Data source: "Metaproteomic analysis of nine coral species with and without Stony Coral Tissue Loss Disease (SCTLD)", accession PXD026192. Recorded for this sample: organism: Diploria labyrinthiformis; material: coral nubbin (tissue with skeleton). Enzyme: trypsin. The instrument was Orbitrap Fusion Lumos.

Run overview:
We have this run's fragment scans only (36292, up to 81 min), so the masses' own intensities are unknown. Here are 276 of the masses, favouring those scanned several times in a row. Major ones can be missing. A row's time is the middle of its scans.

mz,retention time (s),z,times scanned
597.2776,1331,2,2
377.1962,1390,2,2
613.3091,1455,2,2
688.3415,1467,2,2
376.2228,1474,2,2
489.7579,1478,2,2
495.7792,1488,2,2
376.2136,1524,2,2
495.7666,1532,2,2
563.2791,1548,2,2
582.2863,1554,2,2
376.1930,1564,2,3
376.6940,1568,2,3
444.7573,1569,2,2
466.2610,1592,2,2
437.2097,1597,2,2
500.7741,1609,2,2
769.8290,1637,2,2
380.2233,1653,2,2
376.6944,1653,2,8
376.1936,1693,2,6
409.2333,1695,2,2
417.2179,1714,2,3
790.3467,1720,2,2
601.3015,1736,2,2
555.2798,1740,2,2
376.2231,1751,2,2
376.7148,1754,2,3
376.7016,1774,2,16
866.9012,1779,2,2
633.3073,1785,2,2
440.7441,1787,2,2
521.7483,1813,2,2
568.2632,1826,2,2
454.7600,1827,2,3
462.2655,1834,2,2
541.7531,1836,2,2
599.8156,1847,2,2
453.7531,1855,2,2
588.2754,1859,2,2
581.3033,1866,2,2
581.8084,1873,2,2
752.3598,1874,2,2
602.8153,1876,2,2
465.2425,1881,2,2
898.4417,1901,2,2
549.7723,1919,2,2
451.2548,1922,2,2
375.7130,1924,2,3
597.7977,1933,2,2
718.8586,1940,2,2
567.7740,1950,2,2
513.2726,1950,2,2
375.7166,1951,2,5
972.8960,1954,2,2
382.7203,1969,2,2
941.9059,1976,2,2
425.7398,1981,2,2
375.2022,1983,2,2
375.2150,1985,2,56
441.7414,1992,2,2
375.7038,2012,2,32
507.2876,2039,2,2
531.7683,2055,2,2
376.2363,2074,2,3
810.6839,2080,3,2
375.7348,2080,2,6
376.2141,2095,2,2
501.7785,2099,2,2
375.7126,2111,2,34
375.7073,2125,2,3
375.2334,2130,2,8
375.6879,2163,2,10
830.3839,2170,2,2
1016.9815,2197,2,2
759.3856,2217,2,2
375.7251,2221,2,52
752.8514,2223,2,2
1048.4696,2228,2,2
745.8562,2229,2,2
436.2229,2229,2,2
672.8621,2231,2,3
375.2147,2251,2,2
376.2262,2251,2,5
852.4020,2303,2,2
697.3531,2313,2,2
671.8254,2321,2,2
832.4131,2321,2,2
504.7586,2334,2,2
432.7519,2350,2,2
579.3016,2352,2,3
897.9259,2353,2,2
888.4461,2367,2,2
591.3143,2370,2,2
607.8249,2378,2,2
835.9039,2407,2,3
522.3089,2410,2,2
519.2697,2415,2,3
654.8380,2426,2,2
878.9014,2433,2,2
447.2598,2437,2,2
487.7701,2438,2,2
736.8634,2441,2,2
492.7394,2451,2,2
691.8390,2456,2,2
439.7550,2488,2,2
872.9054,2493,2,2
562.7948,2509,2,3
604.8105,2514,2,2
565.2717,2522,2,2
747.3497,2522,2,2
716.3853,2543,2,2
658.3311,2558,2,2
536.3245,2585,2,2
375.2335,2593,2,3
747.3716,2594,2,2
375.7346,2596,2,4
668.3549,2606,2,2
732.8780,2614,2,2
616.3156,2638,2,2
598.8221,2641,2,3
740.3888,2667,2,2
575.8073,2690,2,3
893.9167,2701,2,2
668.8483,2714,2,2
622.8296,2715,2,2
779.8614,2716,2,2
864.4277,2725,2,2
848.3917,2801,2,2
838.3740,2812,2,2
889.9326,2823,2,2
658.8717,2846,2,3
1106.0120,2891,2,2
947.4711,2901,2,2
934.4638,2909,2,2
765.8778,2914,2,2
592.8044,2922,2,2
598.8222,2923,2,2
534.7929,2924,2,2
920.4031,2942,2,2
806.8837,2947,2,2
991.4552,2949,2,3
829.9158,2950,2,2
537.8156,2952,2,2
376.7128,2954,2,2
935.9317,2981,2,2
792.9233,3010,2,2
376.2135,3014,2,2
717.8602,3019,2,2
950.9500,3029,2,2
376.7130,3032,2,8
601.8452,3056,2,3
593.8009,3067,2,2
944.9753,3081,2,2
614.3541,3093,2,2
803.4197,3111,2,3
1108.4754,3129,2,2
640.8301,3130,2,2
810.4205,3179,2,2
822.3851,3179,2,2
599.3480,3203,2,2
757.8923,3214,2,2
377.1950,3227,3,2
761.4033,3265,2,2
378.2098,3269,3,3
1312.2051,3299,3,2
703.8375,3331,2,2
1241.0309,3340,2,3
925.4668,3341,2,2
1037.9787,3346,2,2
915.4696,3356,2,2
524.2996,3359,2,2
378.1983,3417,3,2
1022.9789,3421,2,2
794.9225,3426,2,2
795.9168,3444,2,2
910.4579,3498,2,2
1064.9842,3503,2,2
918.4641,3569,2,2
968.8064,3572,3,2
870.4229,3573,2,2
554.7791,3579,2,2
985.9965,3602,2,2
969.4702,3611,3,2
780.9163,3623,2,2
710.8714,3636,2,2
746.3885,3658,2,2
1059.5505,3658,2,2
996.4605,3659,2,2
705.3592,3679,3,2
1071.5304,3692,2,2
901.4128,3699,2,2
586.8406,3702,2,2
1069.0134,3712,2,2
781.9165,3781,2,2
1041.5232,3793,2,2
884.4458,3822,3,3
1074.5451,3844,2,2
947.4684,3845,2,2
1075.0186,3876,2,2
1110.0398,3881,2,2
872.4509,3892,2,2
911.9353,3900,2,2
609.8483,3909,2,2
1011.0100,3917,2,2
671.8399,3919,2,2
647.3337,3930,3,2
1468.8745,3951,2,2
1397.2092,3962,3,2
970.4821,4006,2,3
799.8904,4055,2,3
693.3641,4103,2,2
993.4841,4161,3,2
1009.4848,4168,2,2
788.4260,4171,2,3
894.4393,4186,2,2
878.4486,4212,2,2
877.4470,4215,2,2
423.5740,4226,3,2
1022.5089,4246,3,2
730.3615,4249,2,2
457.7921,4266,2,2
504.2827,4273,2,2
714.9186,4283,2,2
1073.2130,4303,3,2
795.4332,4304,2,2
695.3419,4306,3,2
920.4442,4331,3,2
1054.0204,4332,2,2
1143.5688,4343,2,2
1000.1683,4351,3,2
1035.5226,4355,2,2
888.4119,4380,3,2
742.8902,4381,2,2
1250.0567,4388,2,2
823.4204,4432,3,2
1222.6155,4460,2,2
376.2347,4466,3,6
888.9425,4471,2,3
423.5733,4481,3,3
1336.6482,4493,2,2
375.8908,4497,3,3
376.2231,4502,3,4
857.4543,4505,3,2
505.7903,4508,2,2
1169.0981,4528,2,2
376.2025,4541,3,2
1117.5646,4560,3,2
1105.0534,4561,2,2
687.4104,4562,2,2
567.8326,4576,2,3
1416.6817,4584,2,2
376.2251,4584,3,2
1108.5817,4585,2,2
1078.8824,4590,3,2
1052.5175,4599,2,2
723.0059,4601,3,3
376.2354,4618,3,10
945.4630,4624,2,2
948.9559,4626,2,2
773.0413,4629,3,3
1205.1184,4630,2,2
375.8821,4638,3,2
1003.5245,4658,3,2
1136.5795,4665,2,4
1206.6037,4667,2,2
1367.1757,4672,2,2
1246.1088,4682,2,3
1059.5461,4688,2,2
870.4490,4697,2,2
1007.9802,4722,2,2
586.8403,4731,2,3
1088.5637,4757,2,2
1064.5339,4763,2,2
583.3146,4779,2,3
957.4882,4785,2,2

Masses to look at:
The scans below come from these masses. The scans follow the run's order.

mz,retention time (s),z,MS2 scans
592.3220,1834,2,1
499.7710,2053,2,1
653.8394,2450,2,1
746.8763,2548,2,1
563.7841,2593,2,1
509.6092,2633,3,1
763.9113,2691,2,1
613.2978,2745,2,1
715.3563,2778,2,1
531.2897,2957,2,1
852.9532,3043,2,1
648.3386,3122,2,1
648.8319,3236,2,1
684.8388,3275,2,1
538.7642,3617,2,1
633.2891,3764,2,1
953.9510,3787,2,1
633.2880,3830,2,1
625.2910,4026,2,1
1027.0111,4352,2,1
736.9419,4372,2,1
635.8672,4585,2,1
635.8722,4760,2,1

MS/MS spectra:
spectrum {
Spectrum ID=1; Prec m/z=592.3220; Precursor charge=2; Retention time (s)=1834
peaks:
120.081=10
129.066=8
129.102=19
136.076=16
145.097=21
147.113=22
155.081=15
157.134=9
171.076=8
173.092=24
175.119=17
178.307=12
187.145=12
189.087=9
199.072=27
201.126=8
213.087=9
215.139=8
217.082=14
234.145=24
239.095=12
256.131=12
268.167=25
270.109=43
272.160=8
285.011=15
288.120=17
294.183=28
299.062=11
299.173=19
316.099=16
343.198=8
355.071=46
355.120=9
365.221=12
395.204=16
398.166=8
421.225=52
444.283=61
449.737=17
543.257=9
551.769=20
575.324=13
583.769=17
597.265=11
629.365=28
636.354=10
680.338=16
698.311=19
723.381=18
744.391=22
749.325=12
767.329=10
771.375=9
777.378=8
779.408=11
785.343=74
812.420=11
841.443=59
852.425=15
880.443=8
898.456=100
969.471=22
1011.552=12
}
Ion assignments: 147.113 (y1+) | 234.145 (y2+) | 444.283 (y4+) | 629.365 (y6+) | 744.391 (y7+) | 841.443 (y8+) | 421.225 (y8++) | 898.456 (y9+) | 449.737 (y9++) | 1011.552 (y10+) | 173.092 (b2+) | 343.198 (b4+) | 129.102 (y1-H2O+) | 880.443 (y9-H2O+) | 155.081 (b2-H2O+) | 268.167 (b3-H2O+) | 145.097 (a2+) | 270.109 (internal GPD) | 398.166 (internal PDGQ)
Peptide candidates:
#1 TALGPDGQPLSK, probability 0.99

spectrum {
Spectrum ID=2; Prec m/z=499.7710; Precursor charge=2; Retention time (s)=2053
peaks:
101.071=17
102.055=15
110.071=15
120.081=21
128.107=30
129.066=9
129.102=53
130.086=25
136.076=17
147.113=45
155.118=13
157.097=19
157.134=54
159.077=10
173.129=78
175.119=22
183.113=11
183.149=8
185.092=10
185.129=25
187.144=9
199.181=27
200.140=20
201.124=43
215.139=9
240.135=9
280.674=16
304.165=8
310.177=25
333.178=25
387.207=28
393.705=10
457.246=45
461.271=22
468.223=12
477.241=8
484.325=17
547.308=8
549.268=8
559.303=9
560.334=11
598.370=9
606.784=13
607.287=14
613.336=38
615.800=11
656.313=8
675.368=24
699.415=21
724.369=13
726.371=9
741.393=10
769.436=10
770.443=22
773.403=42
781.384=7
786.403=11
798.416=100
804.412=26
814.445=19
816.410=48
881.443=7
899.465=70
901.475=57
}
Ion assignments: 147.113 (y1+) | 310.177 (y2+) | 457.246 (y3+) | 613.336 (y5+) | 741.393 (y6+) | 798.416 (y7+) | 899.465 (y8+) | 201.124 (b2+) | 129.102 (y1-H2O+) | 130.086 (y1-NH3+) | 724.369 (y6-NH3+) | 781.384 (y7-NH3+) | 183.113 (b2-H2O+) | 240.135 (b3-H2O+) | 173.129 (a2+) | 304.165 (internal GVF) | 101.071 (imm Q) | 120.081 (imm F) | 136.076 (imm Y)
Peptide candidates:
#1 VTGQGVFYK, probability 0.99

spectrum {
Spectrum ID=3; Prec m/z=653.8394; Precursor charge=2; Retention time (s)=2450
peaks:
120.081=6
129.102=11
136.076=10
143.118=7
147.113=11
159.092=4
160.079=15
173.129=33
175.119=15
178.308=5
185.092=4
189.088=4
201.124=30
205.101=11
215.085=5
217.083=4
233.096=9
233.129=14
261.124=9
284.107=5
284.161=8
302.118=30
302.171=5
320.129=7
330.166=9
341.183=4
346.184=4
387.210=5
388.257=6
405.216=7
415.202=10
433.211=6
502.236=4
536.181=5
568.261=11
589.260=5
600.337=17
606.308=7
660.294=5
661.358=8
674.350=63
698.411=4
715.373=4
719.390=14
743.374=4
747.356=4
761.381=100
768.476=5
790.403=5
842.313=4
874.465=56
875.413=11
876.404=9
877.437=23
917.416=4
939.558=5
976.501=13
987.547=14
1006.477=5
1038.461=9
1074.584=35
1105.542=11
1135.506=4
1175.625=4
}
Ion assignments: 175.119 (y1+) | 405.216 (y3+) | 674.350 (y6+) | 761.381 (y7+) | 874.465 (y8+) | 987.547 (y9+) | 1074.584 (y10+) | 1175.625 (y11+) | 233.096 (b2+) | 320.129 (b3+) | 433.211 (b4+) | 743.374 (y7-H2O+) | 215.085 (b2-H2O+) | 302.118 (b3-H2O+) | 415.202 (b4-H2O+) | 205.101 (a2+) | 173.129 (internal SL-CO) | 185.092 (internal SP) | 189.088 (internal TS) | 201.124 (internal SL) | 284.161 (internal TSL-H2O) | 302.171 (internal TSL)
Peptide candidates:
#1 MTSLLSPTATER, probability 0.99

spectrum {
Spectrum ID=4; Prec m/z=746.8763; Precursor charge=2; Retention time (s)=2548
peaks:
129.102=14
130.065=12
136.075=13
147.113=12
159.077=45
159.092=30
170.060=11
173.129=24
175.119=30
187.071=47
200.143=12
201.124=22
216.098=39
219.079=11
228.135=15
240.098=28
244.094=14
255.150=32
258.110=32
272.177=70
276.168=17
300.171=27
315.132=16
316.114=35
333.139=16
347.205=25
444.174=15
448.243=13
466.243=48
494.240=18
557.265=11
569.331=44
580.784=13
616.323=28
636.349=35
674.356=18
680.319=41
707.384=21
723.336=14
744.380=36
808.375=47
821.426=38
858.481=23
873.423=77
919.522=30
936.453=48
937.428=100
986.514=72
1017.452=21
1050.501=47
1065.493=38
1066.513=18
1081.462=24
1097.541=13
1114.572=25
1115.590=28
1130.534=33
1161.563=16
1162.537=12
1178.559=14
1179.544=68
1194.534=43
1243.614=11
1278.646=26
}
Ion assignments: 175.119 (y1+) | 466.243 (y4+) | 636.349 (y6+) | 707.384 (y7+) | 821.426 (y8+) | 936.453 (y9+) | 1065.493 (y10+) | 1179.544 (y11+) | 201.124 (b2+) | 1066.513 (b11-H2O+) | 173.129 (a2+) | 228.135 (internal GIG) | 136.075 (imm Y)
Peptide candidates:
#1 LSINEDNAGIGYAR, probability 0.99
Likely interfering peptide: DAEQLEQWM[+15.9949]ATR (2+, m/z 747.35): 187.071 (b2+) | 276.168 (y2+) | 316.114 (b3+) | 347.205 (y3+) | 444.174 (b4+) | 494.240 (y4+) | 680.319 (y5+) | 808.375 (y6+) | 1050.501 (y8+) | 1178.559 (y9+)

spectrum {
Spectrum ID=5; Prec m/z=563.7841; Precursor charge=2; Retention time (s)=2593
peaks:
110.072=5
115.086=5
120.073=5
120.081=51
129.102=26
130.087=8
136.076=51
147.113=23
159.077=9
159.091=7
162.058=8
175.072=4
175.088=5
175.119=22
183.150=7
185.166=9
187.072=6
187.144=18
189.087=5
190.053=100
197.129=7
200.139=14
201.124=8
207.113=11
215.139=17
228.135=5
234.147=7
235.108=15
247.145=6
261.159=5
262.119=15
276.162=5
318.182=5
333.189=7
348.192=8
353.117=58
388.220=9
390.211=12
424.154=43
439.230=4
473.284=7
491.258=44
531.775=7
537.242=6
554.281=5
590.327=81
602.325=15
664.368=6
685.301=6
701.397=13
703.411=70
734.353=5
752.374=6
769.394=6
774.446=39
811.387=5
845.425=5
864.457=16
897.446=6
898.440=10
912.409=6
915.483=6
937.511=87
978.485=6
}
Ion assignments: 175.119 (y1+) | 333.189 (y3+) | 390.211 (y4+) | 491.258 (y5+) | 774.446 (y8+) | 937.511 (y9+) | 190.053 (b1+) | 353.117 (b2+) | 162.058 (a1+) | 136.076 (imm Y)
Peptide candidates:
#1 [+42.0106]-M[+15.9949]YGIITGGTR, probability 0.99

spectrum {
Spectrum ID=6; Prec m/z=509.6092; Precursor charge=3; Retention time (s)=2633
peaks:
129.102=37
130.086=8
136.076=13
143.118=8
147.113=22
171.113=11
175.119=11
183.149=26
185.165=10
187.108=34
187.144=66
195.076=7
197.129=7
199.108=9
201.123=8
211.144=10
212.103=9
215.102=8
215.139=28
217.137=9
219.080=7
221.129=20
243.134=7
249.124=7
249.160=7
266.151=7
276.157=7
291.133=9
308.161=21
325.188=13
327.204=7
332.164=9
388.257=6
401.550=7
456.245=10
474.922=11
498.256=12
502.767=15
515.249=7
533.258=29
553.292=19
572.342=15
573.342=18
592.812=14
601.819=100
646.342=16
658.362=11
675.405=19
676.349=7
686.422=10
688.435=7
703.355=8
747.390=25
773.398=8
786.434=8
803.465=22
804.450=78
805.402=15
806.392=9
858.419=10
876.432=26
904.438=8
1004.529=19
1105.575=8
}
Ion assignments: 147.113 (y1+) | 276.157 (y2+) | 533.258 (y4+) | 646.342 (y5+) | 747.390 (y6+) | 876.432 (y7+) | 1004.529 (y8+) | 502.767 (y8++) | 1105.575 (y9+) | 553.292 (y9++) | 601.819 (y10++) | 401.550 (y10+++) | 658.362 (y11++) | 212.103 (b2+) | 325.188 (b3+) | 129.102 (y1-H2O+) | 130.086 (y1-NH3+) | 515.249 (y4-H2O+) | 858.419 (y7-H2O+) | 592.812 (y10-H2O++) | 195.076 (b2-NH3+) | 308.161 (b3-NH3+) | 327.204 (internal PTK) | 456.245 (internal PTKE)
Peptide candidates:
#1 NPLPTKETIEQEK, probability 0.99

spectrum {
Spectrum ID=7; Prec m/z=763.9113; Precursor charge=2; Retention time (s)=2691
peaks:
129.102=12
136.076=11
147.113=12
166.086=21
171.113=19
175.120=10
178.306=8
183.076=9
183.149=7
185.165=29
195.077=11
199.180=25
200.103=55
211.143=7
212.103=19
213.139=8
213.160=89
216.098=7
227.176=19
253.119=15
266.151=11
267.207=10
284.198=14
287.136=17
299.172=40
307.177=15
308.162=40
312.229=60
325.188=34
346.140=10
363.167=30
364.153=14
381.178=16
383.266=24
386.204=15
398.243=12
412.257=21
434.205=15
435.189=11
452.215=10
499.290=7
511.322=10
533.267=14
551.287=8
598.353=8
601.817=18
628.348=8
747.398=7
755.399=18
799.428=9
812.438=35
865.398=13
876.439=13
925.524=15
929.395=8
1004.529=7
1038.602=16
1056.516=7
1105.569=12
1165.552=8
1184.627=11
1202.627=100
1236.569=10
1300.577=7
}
The same neutral mass as scan 6, at another charge. Shared peaks include that scan's b2+, b3+, y1+, y7+, y8+, y9+ and y10++.
Ion assignments: 147.113 (y1+) | 876.439 (y7+) | 1004.529 (y8+) | 1105.569 (y9+) | 1202.627 (y10+) | 601.817 (y10++) | 212.103 (b2+) | 325.188 (b3+) | 129.102 (y1-H2O+) | 386.204 (y3-H2O+) | 1184.627 (y10-H2O+) | 195.077 (b2-NH3+) | 307.177 (b3-H2O+) | 308.162 (b3-NH3+) | 755.399 (p-NH3++)
Peptide candidates:
#1 NPLPTKETIEQEK, probability 0.99

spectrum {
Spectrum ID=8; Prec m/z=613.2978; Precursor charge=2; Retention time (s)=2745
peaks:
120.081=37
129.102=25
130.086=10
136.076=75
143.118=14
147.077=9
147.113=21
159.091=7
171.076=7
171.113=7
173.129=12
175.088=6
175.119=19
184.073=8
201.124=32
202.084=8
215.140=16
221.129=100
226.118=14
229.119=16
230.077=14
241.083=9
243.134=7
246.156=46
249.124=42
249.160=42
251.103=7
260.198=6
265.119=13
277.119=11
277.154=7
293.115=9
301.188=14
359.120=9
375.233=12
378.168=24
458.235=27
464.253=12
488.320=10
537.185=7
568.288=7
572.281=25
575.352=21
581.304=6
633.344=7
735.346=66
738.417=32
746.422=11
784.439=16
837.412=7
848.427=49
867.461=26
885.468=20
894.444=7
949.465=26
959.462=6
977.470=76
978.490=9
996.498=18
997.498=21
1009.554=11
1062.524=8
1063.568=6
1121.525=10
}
Ion assignments: 175.119 (y1+) | 246.156 (y2+) | 458.235 (y4+) | 572.281 (y5+) | 735.346 (y6+) | 848.427 (y7+) | 977.470 (y8+) | 249.124 (b2+) | 378.168 (b3+) | 959.462 (y8-H2O+) | 221.129 (a2+) | 215.140 (internal EL-CO) | 243.134 (internal EL) | 249.160 (internal LY-CO) | 277.119 (internal FE) | 277.154 (internal LY) | 120.081 (imm F) | 136.076 (imm Y)
Peptide candidates:
#1 TFELYNPDAR, probability 0.99

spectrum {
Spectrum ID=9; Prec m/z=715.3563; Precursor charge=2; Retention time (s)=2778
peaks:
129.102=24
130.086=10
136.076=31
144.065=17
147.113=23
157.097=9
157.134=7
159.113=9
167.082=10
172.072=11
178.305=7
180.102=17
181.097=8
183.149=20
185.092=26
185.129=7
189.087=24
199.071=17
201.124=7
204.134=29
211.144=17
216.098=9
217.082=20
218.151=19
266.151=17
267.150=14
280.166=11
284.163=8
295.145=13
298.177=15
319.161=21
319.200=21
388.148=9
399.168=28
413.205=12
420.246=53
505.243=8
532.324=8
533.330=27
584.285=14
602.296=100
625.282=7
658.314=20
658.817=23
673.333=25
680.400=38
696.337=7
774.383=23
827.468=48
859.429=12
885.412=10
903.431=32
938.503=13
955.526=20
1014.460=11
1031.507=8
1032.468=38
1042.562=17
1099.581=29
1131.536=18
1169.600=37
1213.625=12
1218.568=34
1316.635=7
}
Ion assignments: 147.113 (y1+) | 218.151 (y2+) | 319.200 (y3+) | 420.246 (y4+) | 533.330 (y5+) | 680.400 (y6+) | 827.468 (y7+) | 955.526 (y8+) | 1042.562 (y9+) | 1099.581 (y10+) | 1213.625 (y11+) | 217.082 (b2+) | 388.148 (b4+) | 129.102 (y1-H2O+) | 130.086 (y1-NH3+) | 201.124 (y2-NH3+) | 938.503 (y8-NH3+) | 199.071 (b2-H2O+) | 189.087 (a2+)
Peptide candidates:
#1 DTNGSQFFITTAK, probability 0.99

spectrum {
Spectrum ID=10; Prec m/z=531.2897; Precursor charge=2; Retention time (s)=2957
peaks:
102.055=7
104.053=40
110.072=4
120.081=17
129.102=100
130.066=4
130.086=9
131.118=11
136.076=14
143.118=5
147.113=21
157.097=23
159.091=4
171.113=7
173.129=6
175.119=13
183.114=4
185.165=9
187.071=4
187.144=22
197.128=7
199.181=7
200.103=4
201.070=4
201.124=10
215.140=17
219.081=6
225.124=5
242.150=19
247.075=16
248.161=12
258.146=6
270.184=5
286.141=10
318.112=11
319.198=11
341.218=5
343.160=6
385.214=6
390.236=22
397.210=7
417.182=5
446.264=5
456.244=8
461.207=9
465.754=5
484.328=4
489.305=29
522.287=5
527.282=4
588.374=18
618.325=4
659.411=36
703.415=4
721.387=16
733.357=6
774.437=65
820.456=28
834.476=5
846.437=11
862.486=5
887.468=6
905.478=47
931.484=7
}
Ion assignments: 147.113 (y1+) | 248.161 (y2+) | 319.198 (y3+) | 390.236 (y4+) | 489.305 (y5+) | 588.374 (y6+) | 659.411 (y7+) | 774.437 (y8+) | 905.478 (y9+) | 157.097 (b2+) | 130.086 (y1-NH3+) | 887.468 (y9-H2O+) | 129.102 (a2+) | 522.287 (p-H2O++) | 143.118 (internal AV-CO) | 171.113 (internal AV) | 187.071 (internal DA) | 219.081 (internal MD-CO) | 242.150 (internal VAA) | 247.075 (internal MD) | 270.184 (internal AVV) | 286.141 (internal DAV) | 318.112 (internal MDA) | 341.218 (internal AVVA) | 417.182 (internal VMDA) | 104.053 (imm M)
Peptide candidates:
#1 GVMDAVVAATK, probability 0.99

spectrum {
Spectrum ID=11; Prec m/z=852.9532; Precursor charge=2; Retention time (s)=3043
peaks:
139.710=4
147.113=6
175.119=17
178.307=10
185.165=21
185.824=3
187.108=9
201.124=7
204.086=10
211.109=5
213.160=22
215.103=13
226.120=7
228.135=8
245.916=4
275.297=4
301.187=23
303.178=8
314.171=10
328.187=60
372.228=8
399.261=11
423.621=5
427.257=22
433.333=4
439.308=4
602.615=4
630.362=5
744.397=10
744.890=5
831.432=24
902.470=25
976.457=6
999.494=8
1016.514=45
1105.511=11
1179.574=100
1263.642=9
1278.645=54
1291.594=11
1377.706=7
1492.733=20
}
Ion assignments: 175.119 (y1+) | 630.362 (y5+) | 744.397 (y6+) | 831.432 (y7+) | 902.470 (y8+) | 1016.514 (y9+) | 1179.574 (y10+) | 1278.645 (y11+) | 1377.706 (y12+) | 1492.733 (y13+) | 213.160 (b2+) | 328.187 (b3+) | 427.257 (b4+) | 999.494 (y9-NH3+) | 185.165 (a2+) | 399.261 (a4+) | 187.108 (internal DV-CO) | 215.103 (internal DV) | 314.171 (internal DVV)
Peptide candidates:
#1 VIDVVYNASNNELVR, probability 0.99

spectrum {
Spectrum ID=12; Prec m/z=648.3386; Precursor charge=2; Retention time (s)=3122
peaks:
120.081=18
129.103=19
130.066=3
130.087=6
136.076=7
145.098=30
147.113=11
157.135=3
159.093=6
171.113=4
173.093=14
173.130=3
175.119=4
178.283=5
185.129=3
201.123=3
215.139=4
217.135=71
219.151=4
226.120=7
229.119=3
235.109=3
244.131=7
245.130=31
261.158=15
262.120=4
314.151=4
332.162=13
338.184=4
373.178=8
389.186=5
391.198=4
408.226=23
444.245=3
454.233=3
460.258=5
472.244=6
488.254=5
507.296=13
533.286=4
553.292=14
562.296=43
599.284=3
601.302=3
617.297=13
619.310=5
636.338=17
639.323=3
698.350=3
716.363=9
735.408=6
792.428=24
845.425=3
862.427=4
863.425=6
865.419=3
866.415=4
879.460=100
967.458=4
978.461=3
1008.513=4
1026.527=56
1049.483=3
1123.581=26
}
Ion assignments: 147.113 (y1+) | 261.158 (y2+) | 408.226 (y3+) | 507.296 (y4+) | 636.338 (y5+) | 735.408 (y6+) | 792.428 (y7+) | 879.460 (y8+) | 1026.527 (y9+) | 1123.581 (y10+) | 562.296 (y10++) | 173.093 (b2+) | 129.103 (y1-H2O+) | 130.087 (y1-NH3+) | 244.131 (y2-NH3+) | 391.198 (y3-NH3+) | 619.310 (y5-NH3+) | 862.427 (y8-NH3+) | 1008.513 (y9-H2O+) | 553.292 (y10-H2O++) | 145.098 (a2+) | 201.123 (internal VE-CO) | 217.135 (internal PF-CO) | 229.119 (internal VE) | 235.109 (internal FS) | 245.130 (internal PF) | 262.120 (internal FN) | 314.151 (internal PFS-H2O) | 332.162 (internal PFS) | 389.186 (internal PFSG) | 488.254 (internal PFSGV) | 617.297 (internal PFSGVE) | 120.081 (imm F)
Peptide candidates:
#1 TAPFSGVEVFNK, probability 0.99

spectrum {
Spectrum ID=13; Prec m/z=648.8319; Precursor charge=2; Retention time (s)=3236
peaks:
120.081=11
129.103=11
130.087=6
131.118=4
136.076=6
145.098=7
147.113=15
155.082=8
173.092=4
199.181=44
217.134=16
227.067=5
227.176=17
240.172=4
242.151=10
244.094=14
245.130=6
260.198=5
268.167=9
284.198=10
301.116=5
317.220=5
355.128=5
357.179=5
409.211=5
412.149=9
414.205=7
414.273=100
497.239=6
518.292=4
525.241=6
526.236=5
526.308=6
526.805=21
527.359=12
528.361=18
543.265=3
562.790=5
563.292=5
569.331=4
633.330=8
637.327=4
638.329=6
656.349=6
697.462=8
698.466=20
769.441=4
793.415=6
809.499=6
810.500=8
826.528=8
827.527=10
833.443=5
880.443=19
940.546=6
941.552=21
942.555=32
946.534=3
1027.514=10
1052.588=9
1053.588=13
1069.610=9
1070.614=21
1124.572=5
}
Compared with scan 12, this peptide measures about 0.99 Da heavier. Shared peaks include that scan's b2+ and y1+. Moved by the same mass: that scan's y3+ to 409.211, y5+ to 637.327, y7+ to 793.415, y8+ to 880.443, y9+ to 1027.514.
Ion assignments: 147.113 (y1+) | 409.211 (y3+) | 637.327 (y5+) | 793.415 (y7+) | 880.443 (y8+) | 1027.514 (y9+) | 1124.572 (y10+) | 562.790 (y10++) | 173.092 (b2+) | 129.103 (y1-H2O+) | 130.087 (y1-NH3+) | 155.082 (b2-H2O+) | 543.265 (b6-H2O+) | 145.098 (a2+) | 242.151 (a3+) | 120.081 (imm F) | 563.292 (y10++ M+1)
Peptide candidates:
#1 TAPFSGVEVFN[+0.9840]K, probability 0.98

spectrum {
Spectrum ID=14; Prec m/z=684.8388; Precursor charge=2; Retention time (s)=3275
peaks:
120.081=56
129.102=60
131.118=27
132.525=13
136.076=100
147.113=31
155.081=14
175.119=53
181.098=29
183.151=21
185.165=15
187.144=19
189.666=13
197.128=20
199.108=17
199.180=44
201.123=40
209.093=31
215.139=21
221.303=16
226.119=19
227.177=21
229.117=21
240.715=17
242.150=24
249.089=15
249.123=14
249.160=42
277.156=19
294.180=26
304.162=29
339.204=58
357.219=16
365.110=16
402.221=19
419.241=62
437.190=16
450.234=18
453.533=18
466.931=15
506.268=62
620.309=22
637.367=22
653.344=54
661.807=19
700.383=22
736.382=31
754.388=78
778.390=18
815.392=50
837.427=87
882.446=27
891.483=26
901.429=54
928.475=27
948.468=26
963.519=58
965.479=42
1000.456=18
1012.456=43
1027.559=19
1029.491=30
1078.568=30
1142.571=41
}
Ion assignments: 175.119 (y1+) | 419.241 (y3+) | 506.268 (y4+) | 653.344 (y5+) | 754.388 (y6+) | 901.429 (y7+) | 1029.491 (y8+) | 1142.571 (y9+) | 620.309 (y10++) | 402.221 (y3-NH3+) | 736.382 (y6-H2O+) | 837.427 (y7-CH4SO+) | 1012.456 (y8-NH3+) | 1078.568 (y9-CH4SO+) | 209.093 (b2-H2O+) | 450.234 (b4-H2O+) | 199.108 (a2+) | 339.204 (internal PLQ) | 120.081 (imm F)
Peptide candidates:
#1 EPLQM[+15.9949]TFSPFR, probability 0.99

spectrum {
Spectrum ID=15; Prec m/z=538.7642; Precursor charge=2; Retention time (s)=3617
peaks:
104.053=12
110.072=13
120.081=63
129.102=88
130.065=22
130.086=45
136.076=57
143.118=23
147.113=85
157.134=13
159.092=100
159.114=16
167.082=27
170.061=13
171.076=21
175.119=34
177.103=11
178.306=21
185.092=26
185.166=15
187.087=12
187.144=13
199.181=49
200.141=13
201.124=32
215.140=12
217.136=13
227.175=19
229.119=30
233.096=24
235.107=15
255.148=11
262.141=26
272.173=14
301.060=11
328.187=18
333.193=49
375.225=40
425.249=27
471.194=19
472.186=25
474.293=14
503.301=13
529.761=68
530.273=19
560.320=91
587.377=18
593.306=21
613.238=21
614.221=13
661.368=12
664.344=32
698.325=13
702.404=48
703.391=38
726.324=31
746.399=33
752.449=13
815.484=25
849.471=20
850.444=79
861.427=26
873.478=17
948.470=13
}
Ion assignments: 147.113 (y1+) | 333.193 (y2+) | 503.301 (y4+) | 560.320 (y5+) | 746.399 (y6+) | 861.427 (y7+) | 129.102 (y1-H2O+) | 130.086 (y1-NH3+) | 613.238 (b6-H2O+) | 614.221 (b6-NH3+) | 726.324 (b7-H2O+) | 529.761 (p-H2O++) | 159.092 (imm W)
Peptide candidates:
#1 QSDWGGLWK, probability 0.99

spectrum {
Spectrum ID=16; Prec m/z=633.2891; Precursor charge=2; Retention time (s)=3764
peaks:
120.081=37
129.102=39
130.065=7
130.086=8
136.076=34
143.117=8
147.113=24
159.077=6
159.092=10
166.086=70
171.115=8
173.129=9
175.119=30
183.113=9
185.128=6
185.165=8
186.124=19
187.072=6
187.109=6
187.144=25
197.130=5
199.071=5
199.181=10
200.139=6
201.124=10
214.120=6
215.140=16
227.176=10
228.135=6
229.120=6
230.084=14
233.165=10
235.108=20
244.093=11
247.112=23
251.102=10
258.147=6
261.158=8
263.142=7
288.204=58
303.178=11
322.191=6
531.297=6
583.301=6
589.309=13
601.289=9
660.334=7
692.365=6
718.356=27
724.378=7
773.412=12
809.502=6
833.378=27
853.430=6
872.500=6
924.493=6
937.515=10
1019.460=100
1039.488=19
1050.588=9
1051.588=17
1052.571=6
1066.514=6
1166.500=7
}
Ion assignments: 175.119 (y1+) | 288.204 (y2+) | 589.309 (y4+) | 718.356 (y5+) | 833.378 (y6+) | 1019.460 (y7+) | 1166.500 (y8+) | 247.112 (b2+) | 183.113 (b2-CH4SO+) | 601.289 (p-CH4SO++) | 159.092 (imm W)
Peptide candidates:
#1 VM[+15.9949]WDEWDLR, probability 0.99

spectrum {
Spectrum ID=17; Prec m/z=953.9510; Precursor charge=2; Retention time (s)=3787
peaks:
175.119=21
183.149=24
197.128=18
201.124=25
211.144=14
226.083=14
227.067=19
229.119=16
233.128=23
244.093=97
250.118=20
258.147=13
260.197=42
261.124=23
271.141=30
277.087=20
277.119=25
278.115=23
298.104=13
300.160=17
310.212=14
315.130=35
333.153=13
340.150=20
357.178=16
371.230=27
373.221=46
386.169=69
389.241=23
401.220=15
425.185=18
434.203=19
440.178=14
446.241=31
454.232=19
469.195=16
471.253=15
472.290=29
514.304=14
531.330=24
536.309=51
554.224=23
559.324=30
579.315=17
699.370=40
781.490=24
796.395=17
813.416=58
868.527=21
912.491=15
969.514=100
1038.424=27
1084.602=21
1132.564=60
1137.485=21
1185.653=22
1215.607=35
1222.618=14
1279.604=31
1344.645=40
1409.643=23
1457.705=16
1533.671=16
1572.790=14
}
Ion assignments: 260.197 (y2+) | 389.241 (y3+) | 536.309 (y4+) | 699.370 (y5+) | 813.416 (y6+) | 912.491 (y7+) | 969.514 (y8+) | 1132.564 (y9+) | 1279.604 (y10+) | 271.141 (b3+) | 386.169 (b4+) | 371.230 (y3-H2O+) | 796.395 (y6-NH3+) | 1215.607 (y10-CH4SO+) | 1344.645 (y11-CH4SO+) | 315.130 (internal AQD) | 357.178 (internal QDL) | 425.185 (internal NYF) | 434.203 (internal YGVN) | 554.224 (internal NYFE)
Peptide candidates:
#1 AAQDLEM[+15.9949]YGVNYFEIK, probability 0.99

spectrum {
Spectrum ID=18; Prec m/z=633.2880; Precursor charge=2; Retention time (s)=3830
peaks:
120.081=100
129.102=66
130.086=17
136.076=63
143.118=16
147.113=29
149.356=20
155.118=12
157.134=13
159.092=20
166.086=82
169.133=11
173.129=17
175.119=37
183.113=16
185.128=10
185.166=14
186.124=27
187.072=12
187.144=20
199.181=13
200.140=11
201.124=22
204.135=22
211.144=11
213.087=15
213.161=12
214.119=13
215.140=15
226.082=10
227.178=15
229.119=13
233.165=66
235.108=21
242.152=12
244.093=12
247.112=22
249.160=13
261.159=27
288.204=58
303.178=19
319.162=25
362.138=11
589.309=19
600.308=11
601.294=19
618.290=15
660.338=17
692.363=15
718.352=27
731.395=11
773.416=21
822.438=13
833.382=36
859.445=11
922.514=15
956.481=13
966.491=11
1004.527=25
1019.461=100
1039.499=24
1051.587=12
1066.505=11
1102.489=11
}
The same precursor as scan 16. Shared peaks include scan 16's b2+, y1+, y2+, y4+, y5+, y6+ and y7+.
Ion assignments: 175.119 (y1+) | 288.204 (y2+) | 589.309 (y4+) | 718.352 (y5+) | 833.382 (y6+) | 1019.461 (y7+) | 247.112 (b2+) | 183.113 (b2-CH4SO+) | 159.092 (imm W)
Peptide candidates:
#1 VM[+15.9949]WDEWDLR, probability 0.99

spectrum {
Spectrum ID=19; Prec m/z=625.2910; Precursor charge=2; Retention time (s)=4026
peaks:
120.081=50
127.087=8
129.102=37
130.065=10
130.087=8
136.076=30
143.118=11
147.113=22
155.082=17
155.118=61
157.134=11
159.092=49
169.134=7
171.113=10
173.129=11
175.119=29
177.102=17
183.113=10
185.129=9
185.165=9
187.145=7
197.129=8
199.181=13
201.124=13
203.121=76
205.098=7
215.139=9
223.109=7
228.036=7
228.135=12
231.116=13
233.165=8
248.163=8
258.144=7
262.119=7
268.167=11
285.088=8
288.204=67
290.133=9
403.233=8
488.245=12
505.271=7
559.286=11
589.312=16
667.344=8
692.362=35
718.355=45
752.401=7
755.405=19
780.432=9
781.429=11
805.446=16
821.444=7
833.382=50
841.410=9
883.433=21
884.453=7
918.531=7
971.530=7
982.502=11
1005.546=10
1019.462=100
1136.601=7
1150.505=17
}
Relative to scan 18, the neutral mass is about 15.99 Da lighter. Recurring here: that scan's y1+, y2+, y4+, y5+, y6+ and y7+. Moved by the same mass: scan 18's b2+ to 231.116.
Ion assignments: 175.119 (y1+) | 288.204 (y2+) | 403.233 (y3+) | 589.312 (y4+) | 718.355 (y5+) | 833.382 (y6+) | 1019.462 (y7+) | 1150.505 (y8+) | 231.116 (b2+) | 203.121 (a2+) | 159.092 (imm W)
Peptide candidates:
#1 VMWDEWDLR, probability 0.99

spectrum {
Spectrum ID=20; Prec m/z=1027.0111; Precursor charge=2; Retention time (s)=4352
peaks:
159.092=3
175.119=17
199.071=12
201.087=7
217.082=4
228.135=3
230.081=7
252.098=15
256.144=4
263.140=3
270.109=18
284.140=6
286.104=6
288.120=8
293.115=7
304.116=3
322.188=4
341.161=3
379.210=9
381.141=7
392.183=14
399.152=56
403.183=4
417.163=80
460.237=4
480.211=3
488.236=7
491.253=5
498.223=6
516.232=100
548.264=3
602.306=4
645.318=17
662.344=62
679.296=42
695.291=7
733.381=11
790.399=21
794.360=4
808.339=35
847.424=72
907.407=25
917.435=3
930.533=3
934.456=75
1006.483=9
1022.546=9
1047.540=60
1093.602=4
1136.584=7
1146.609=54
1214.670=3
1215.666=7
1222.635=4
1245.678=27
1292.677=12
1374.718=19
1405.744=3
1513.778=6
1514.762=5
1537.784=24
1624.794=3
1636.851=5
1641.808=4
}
Ion assignments: 175.119 (y1+) | 322.188 (y2+) | 379.210 (y3+) | 662.344 (y5+) | 733.381 (y6+) | 790.399 (y7+) | 847.424 (y8+) | 934.456 (y9+) | 1047.540 (y10+) | 1146.609 (y11+) | 1245.678 (y12+) | 1374.718 (y13+) | 1537.784 (y14+) | 1636.851 (y15+) | 201.087 (b2+) | 288.120 (b3+) | 417.163 (b4+) | 516.232 (b5+) | 679.296 (b6+) | 808.339 (b7+) | 907.407 (b8+) | 1006.483 (b9+) | 548.264 (y4-NH3+) | 645.318 (y5-NH3+) | 917.435 (y9-NH3+) | 270.109 (b3-H2O+) | 399.152 (b4-H2O+) | 498.223 (b5-H2O+) | 488.236 (a5+) | 199.071 (internal SE-H2O) | 217.082 (internal SE) | 256.144 (internal PW-CO) | 263.140 (internal VY) | 284.140 (internal PW) | 286.104 (internal SSE-H2O) | 293.115 (internal YE) | 304.116 (internal SSE) | 341.161 (internal PWG) | 392.183 (internal EVY) | 403.183 (internal SSEV) | 491.253 (internal VYEV) | 159.092 (imm W)
Peptide candidates:
#1 [+42.0106]-ASSEVYEVVLSGGAPWGFR, probability 0.99

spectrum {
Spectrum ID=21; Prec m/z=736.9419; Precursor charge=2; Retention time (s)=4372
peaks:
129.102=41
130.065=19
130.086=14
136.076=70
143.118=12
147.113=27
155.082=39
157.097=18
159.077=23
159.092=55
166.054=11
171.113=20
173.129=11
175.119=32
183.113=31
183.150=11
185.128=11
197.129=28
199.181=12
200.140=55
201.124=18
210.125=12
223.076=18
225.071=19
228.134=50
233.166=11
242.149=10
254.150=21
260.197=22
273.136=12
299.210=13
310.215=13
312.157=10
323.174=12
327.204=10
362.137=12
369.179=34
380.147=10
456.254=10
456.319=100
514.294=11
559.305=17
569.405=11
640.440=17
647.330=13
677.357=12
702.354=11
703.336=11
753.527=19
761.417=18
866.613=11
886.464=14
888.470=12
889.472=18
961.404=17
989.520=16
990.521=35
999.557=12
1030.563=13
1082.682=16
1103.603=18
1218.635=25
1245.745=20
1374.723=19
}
Ion assignments: 147.113 (y1+) | 260.197 (y2+) | 456.319 (y4+) | 569.405 (y5+) | 640.440 (y6+) | 753.527 (y7+) | 866.613 (y8+) | 1082.682 (y10+) | 1245.745 (y11+) | 228.134 (b2+) | 129.102 (y1-H2O+) | 130.086 (y1-NH3+) | 210.125 (b2-H2O+) | 702.354 (b6-H2O+) | 703.336 (b6-NH3+) | 886.464 (b8-H2O+) | 999.557 (b9-H2O+) | 200.140 (a2+) | 310.215 (internal IPV) | 362.137 (internal YTD-H2O) | 380.147 (internal YTD) | 136.076 (imm Y)
Peptide candidates:
#1 QVYTDLLAIPVIK, probability 0.99

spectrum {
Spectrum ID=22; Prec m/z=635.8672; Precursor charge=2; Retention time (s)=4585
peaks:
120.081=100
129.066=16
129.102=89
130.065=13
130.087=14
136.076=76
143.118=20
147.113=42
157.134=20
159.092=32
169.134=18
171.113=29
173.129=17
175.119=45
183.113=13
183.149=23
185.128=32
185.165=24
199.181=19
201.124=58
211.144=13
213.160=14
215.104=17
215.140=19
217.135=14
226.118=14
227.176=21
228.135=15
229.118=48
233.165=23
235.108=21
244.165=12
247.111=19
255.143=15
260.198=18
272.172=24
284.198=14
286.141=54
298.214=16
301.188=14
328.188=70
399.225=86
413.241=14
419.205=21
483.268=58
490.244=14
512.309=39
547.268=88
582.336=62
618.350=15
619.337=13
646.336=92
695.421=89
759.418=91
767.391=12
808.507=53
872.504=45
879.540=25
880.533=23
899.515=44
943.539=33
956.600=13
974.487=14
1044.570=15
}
Ion assignments: 175.119 (y1+) | 272.172 (y2+) | 419.205 (y3+) | 490.244 (y4+) | 547.268 (y5+) | 646.336 (y6+) | 759.418 (y7+) | 872.504 (y8+) | 943.539 (y9+) | 229.118 (b2+) | 328.188 (b3+) | 399.225 (b4+) | 512.309 (b5+) | 255.143 (y2-NH3+) | 483.268 (y5-CH4SO+) | 582.336 (y6-CH4SO+) | 695.421 (y7-CH4SO+) | 808.507 (y8-CH4SO+) | 879.540 (y9-CH4SO+) | 201.124 (a2+) | 228.135 (internal VGA) | 284.198 (internal VAI) | 286.141 (internal DVA) | 298.214 (internal AIL)
Peptide candidates:
#1 IDVAILVGAM[+15.9949]PR, probability 0.99

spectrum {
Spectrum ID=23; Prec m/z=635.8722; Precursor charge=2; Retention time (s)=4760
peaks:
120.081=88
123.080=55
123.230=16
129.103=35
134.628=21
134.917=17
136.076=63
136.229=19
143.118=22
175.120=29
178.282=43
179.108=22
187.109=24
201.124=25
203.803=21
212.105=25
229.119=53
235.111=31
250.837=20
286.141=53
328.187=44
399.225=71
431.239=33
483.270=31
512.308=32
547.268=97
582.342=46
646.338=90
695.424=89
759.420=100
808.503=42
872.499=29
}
Same precursor as scan 22, but 3 min later. The peaks in common include scan 22's b3+, b4+, b5+, y1+, y5+, y6+, y7+ and y8+.
Ion assignments: 175.120 (y1+) | 547.268 (y5+) | 646.338 (y6+) | 759.420 (y7+) | 872.499 (y8+) | 229.119 (b2+) | 328.187 (b3+) | 399.225 (b4+) | 512.308 (b5+) | 483.270 (y5-CH4SO+) | 582.342 (y6-CH4SO+) | 695.424 (y7-CH4SO+) | 808.503 (y8-CH4SO+) | 201.124 (a2+) | 286.141 (internal DVA)
Peptide candidates:
#1 IDVAILVGAM[+15.9949]PR, probability 0.98

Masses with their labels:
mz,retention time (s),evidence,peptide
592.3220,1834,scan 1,TALGPDGQPLSK
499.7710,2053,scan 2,VTGQGVFYK
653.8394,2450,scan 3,MTSLLSPTATER
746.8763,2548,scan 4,LSINEDNAGIGYAR
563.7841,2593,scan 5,[+42.0106]-M[+15.9949]YGIITGGTR
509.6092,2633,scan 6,NPLPTKETIEQEK
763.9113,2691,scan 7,NPLPTKETIEQEK
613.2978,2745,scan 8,TFELYNPDAR
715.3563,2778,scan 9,DTNGSQFFITTAK
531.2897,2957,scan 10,GVMDAVVAATK
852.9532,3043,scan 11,VIDVVYNASNNELVR
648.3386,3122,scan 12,TAPFSGVEVFNK
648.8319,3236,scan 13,TAPFSGVEVFN[+0.9840]K
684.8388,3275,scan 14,EPLQM[+15.9949]TFSPFR
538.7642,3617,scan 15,QSDWGGLWK
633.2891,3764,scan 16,VM[+15.9949]WDEWDLR
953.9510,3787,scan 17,AAQDLEM[+15.9949]YGVNYFEIK
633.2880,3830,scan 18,VM[+15.9949]WDEWDLR
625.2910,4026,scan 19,VMWDEWDLR
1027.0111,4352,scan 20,[+42.0106]-ASSEVYEVVLSGGAPWGFR
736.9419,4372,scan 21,QVYTDLLAIPVIK
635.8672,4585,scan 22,IDVAILVGAM[+15.9949]PR
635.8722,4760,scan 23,IDVAILVGAM[+15.9949]PR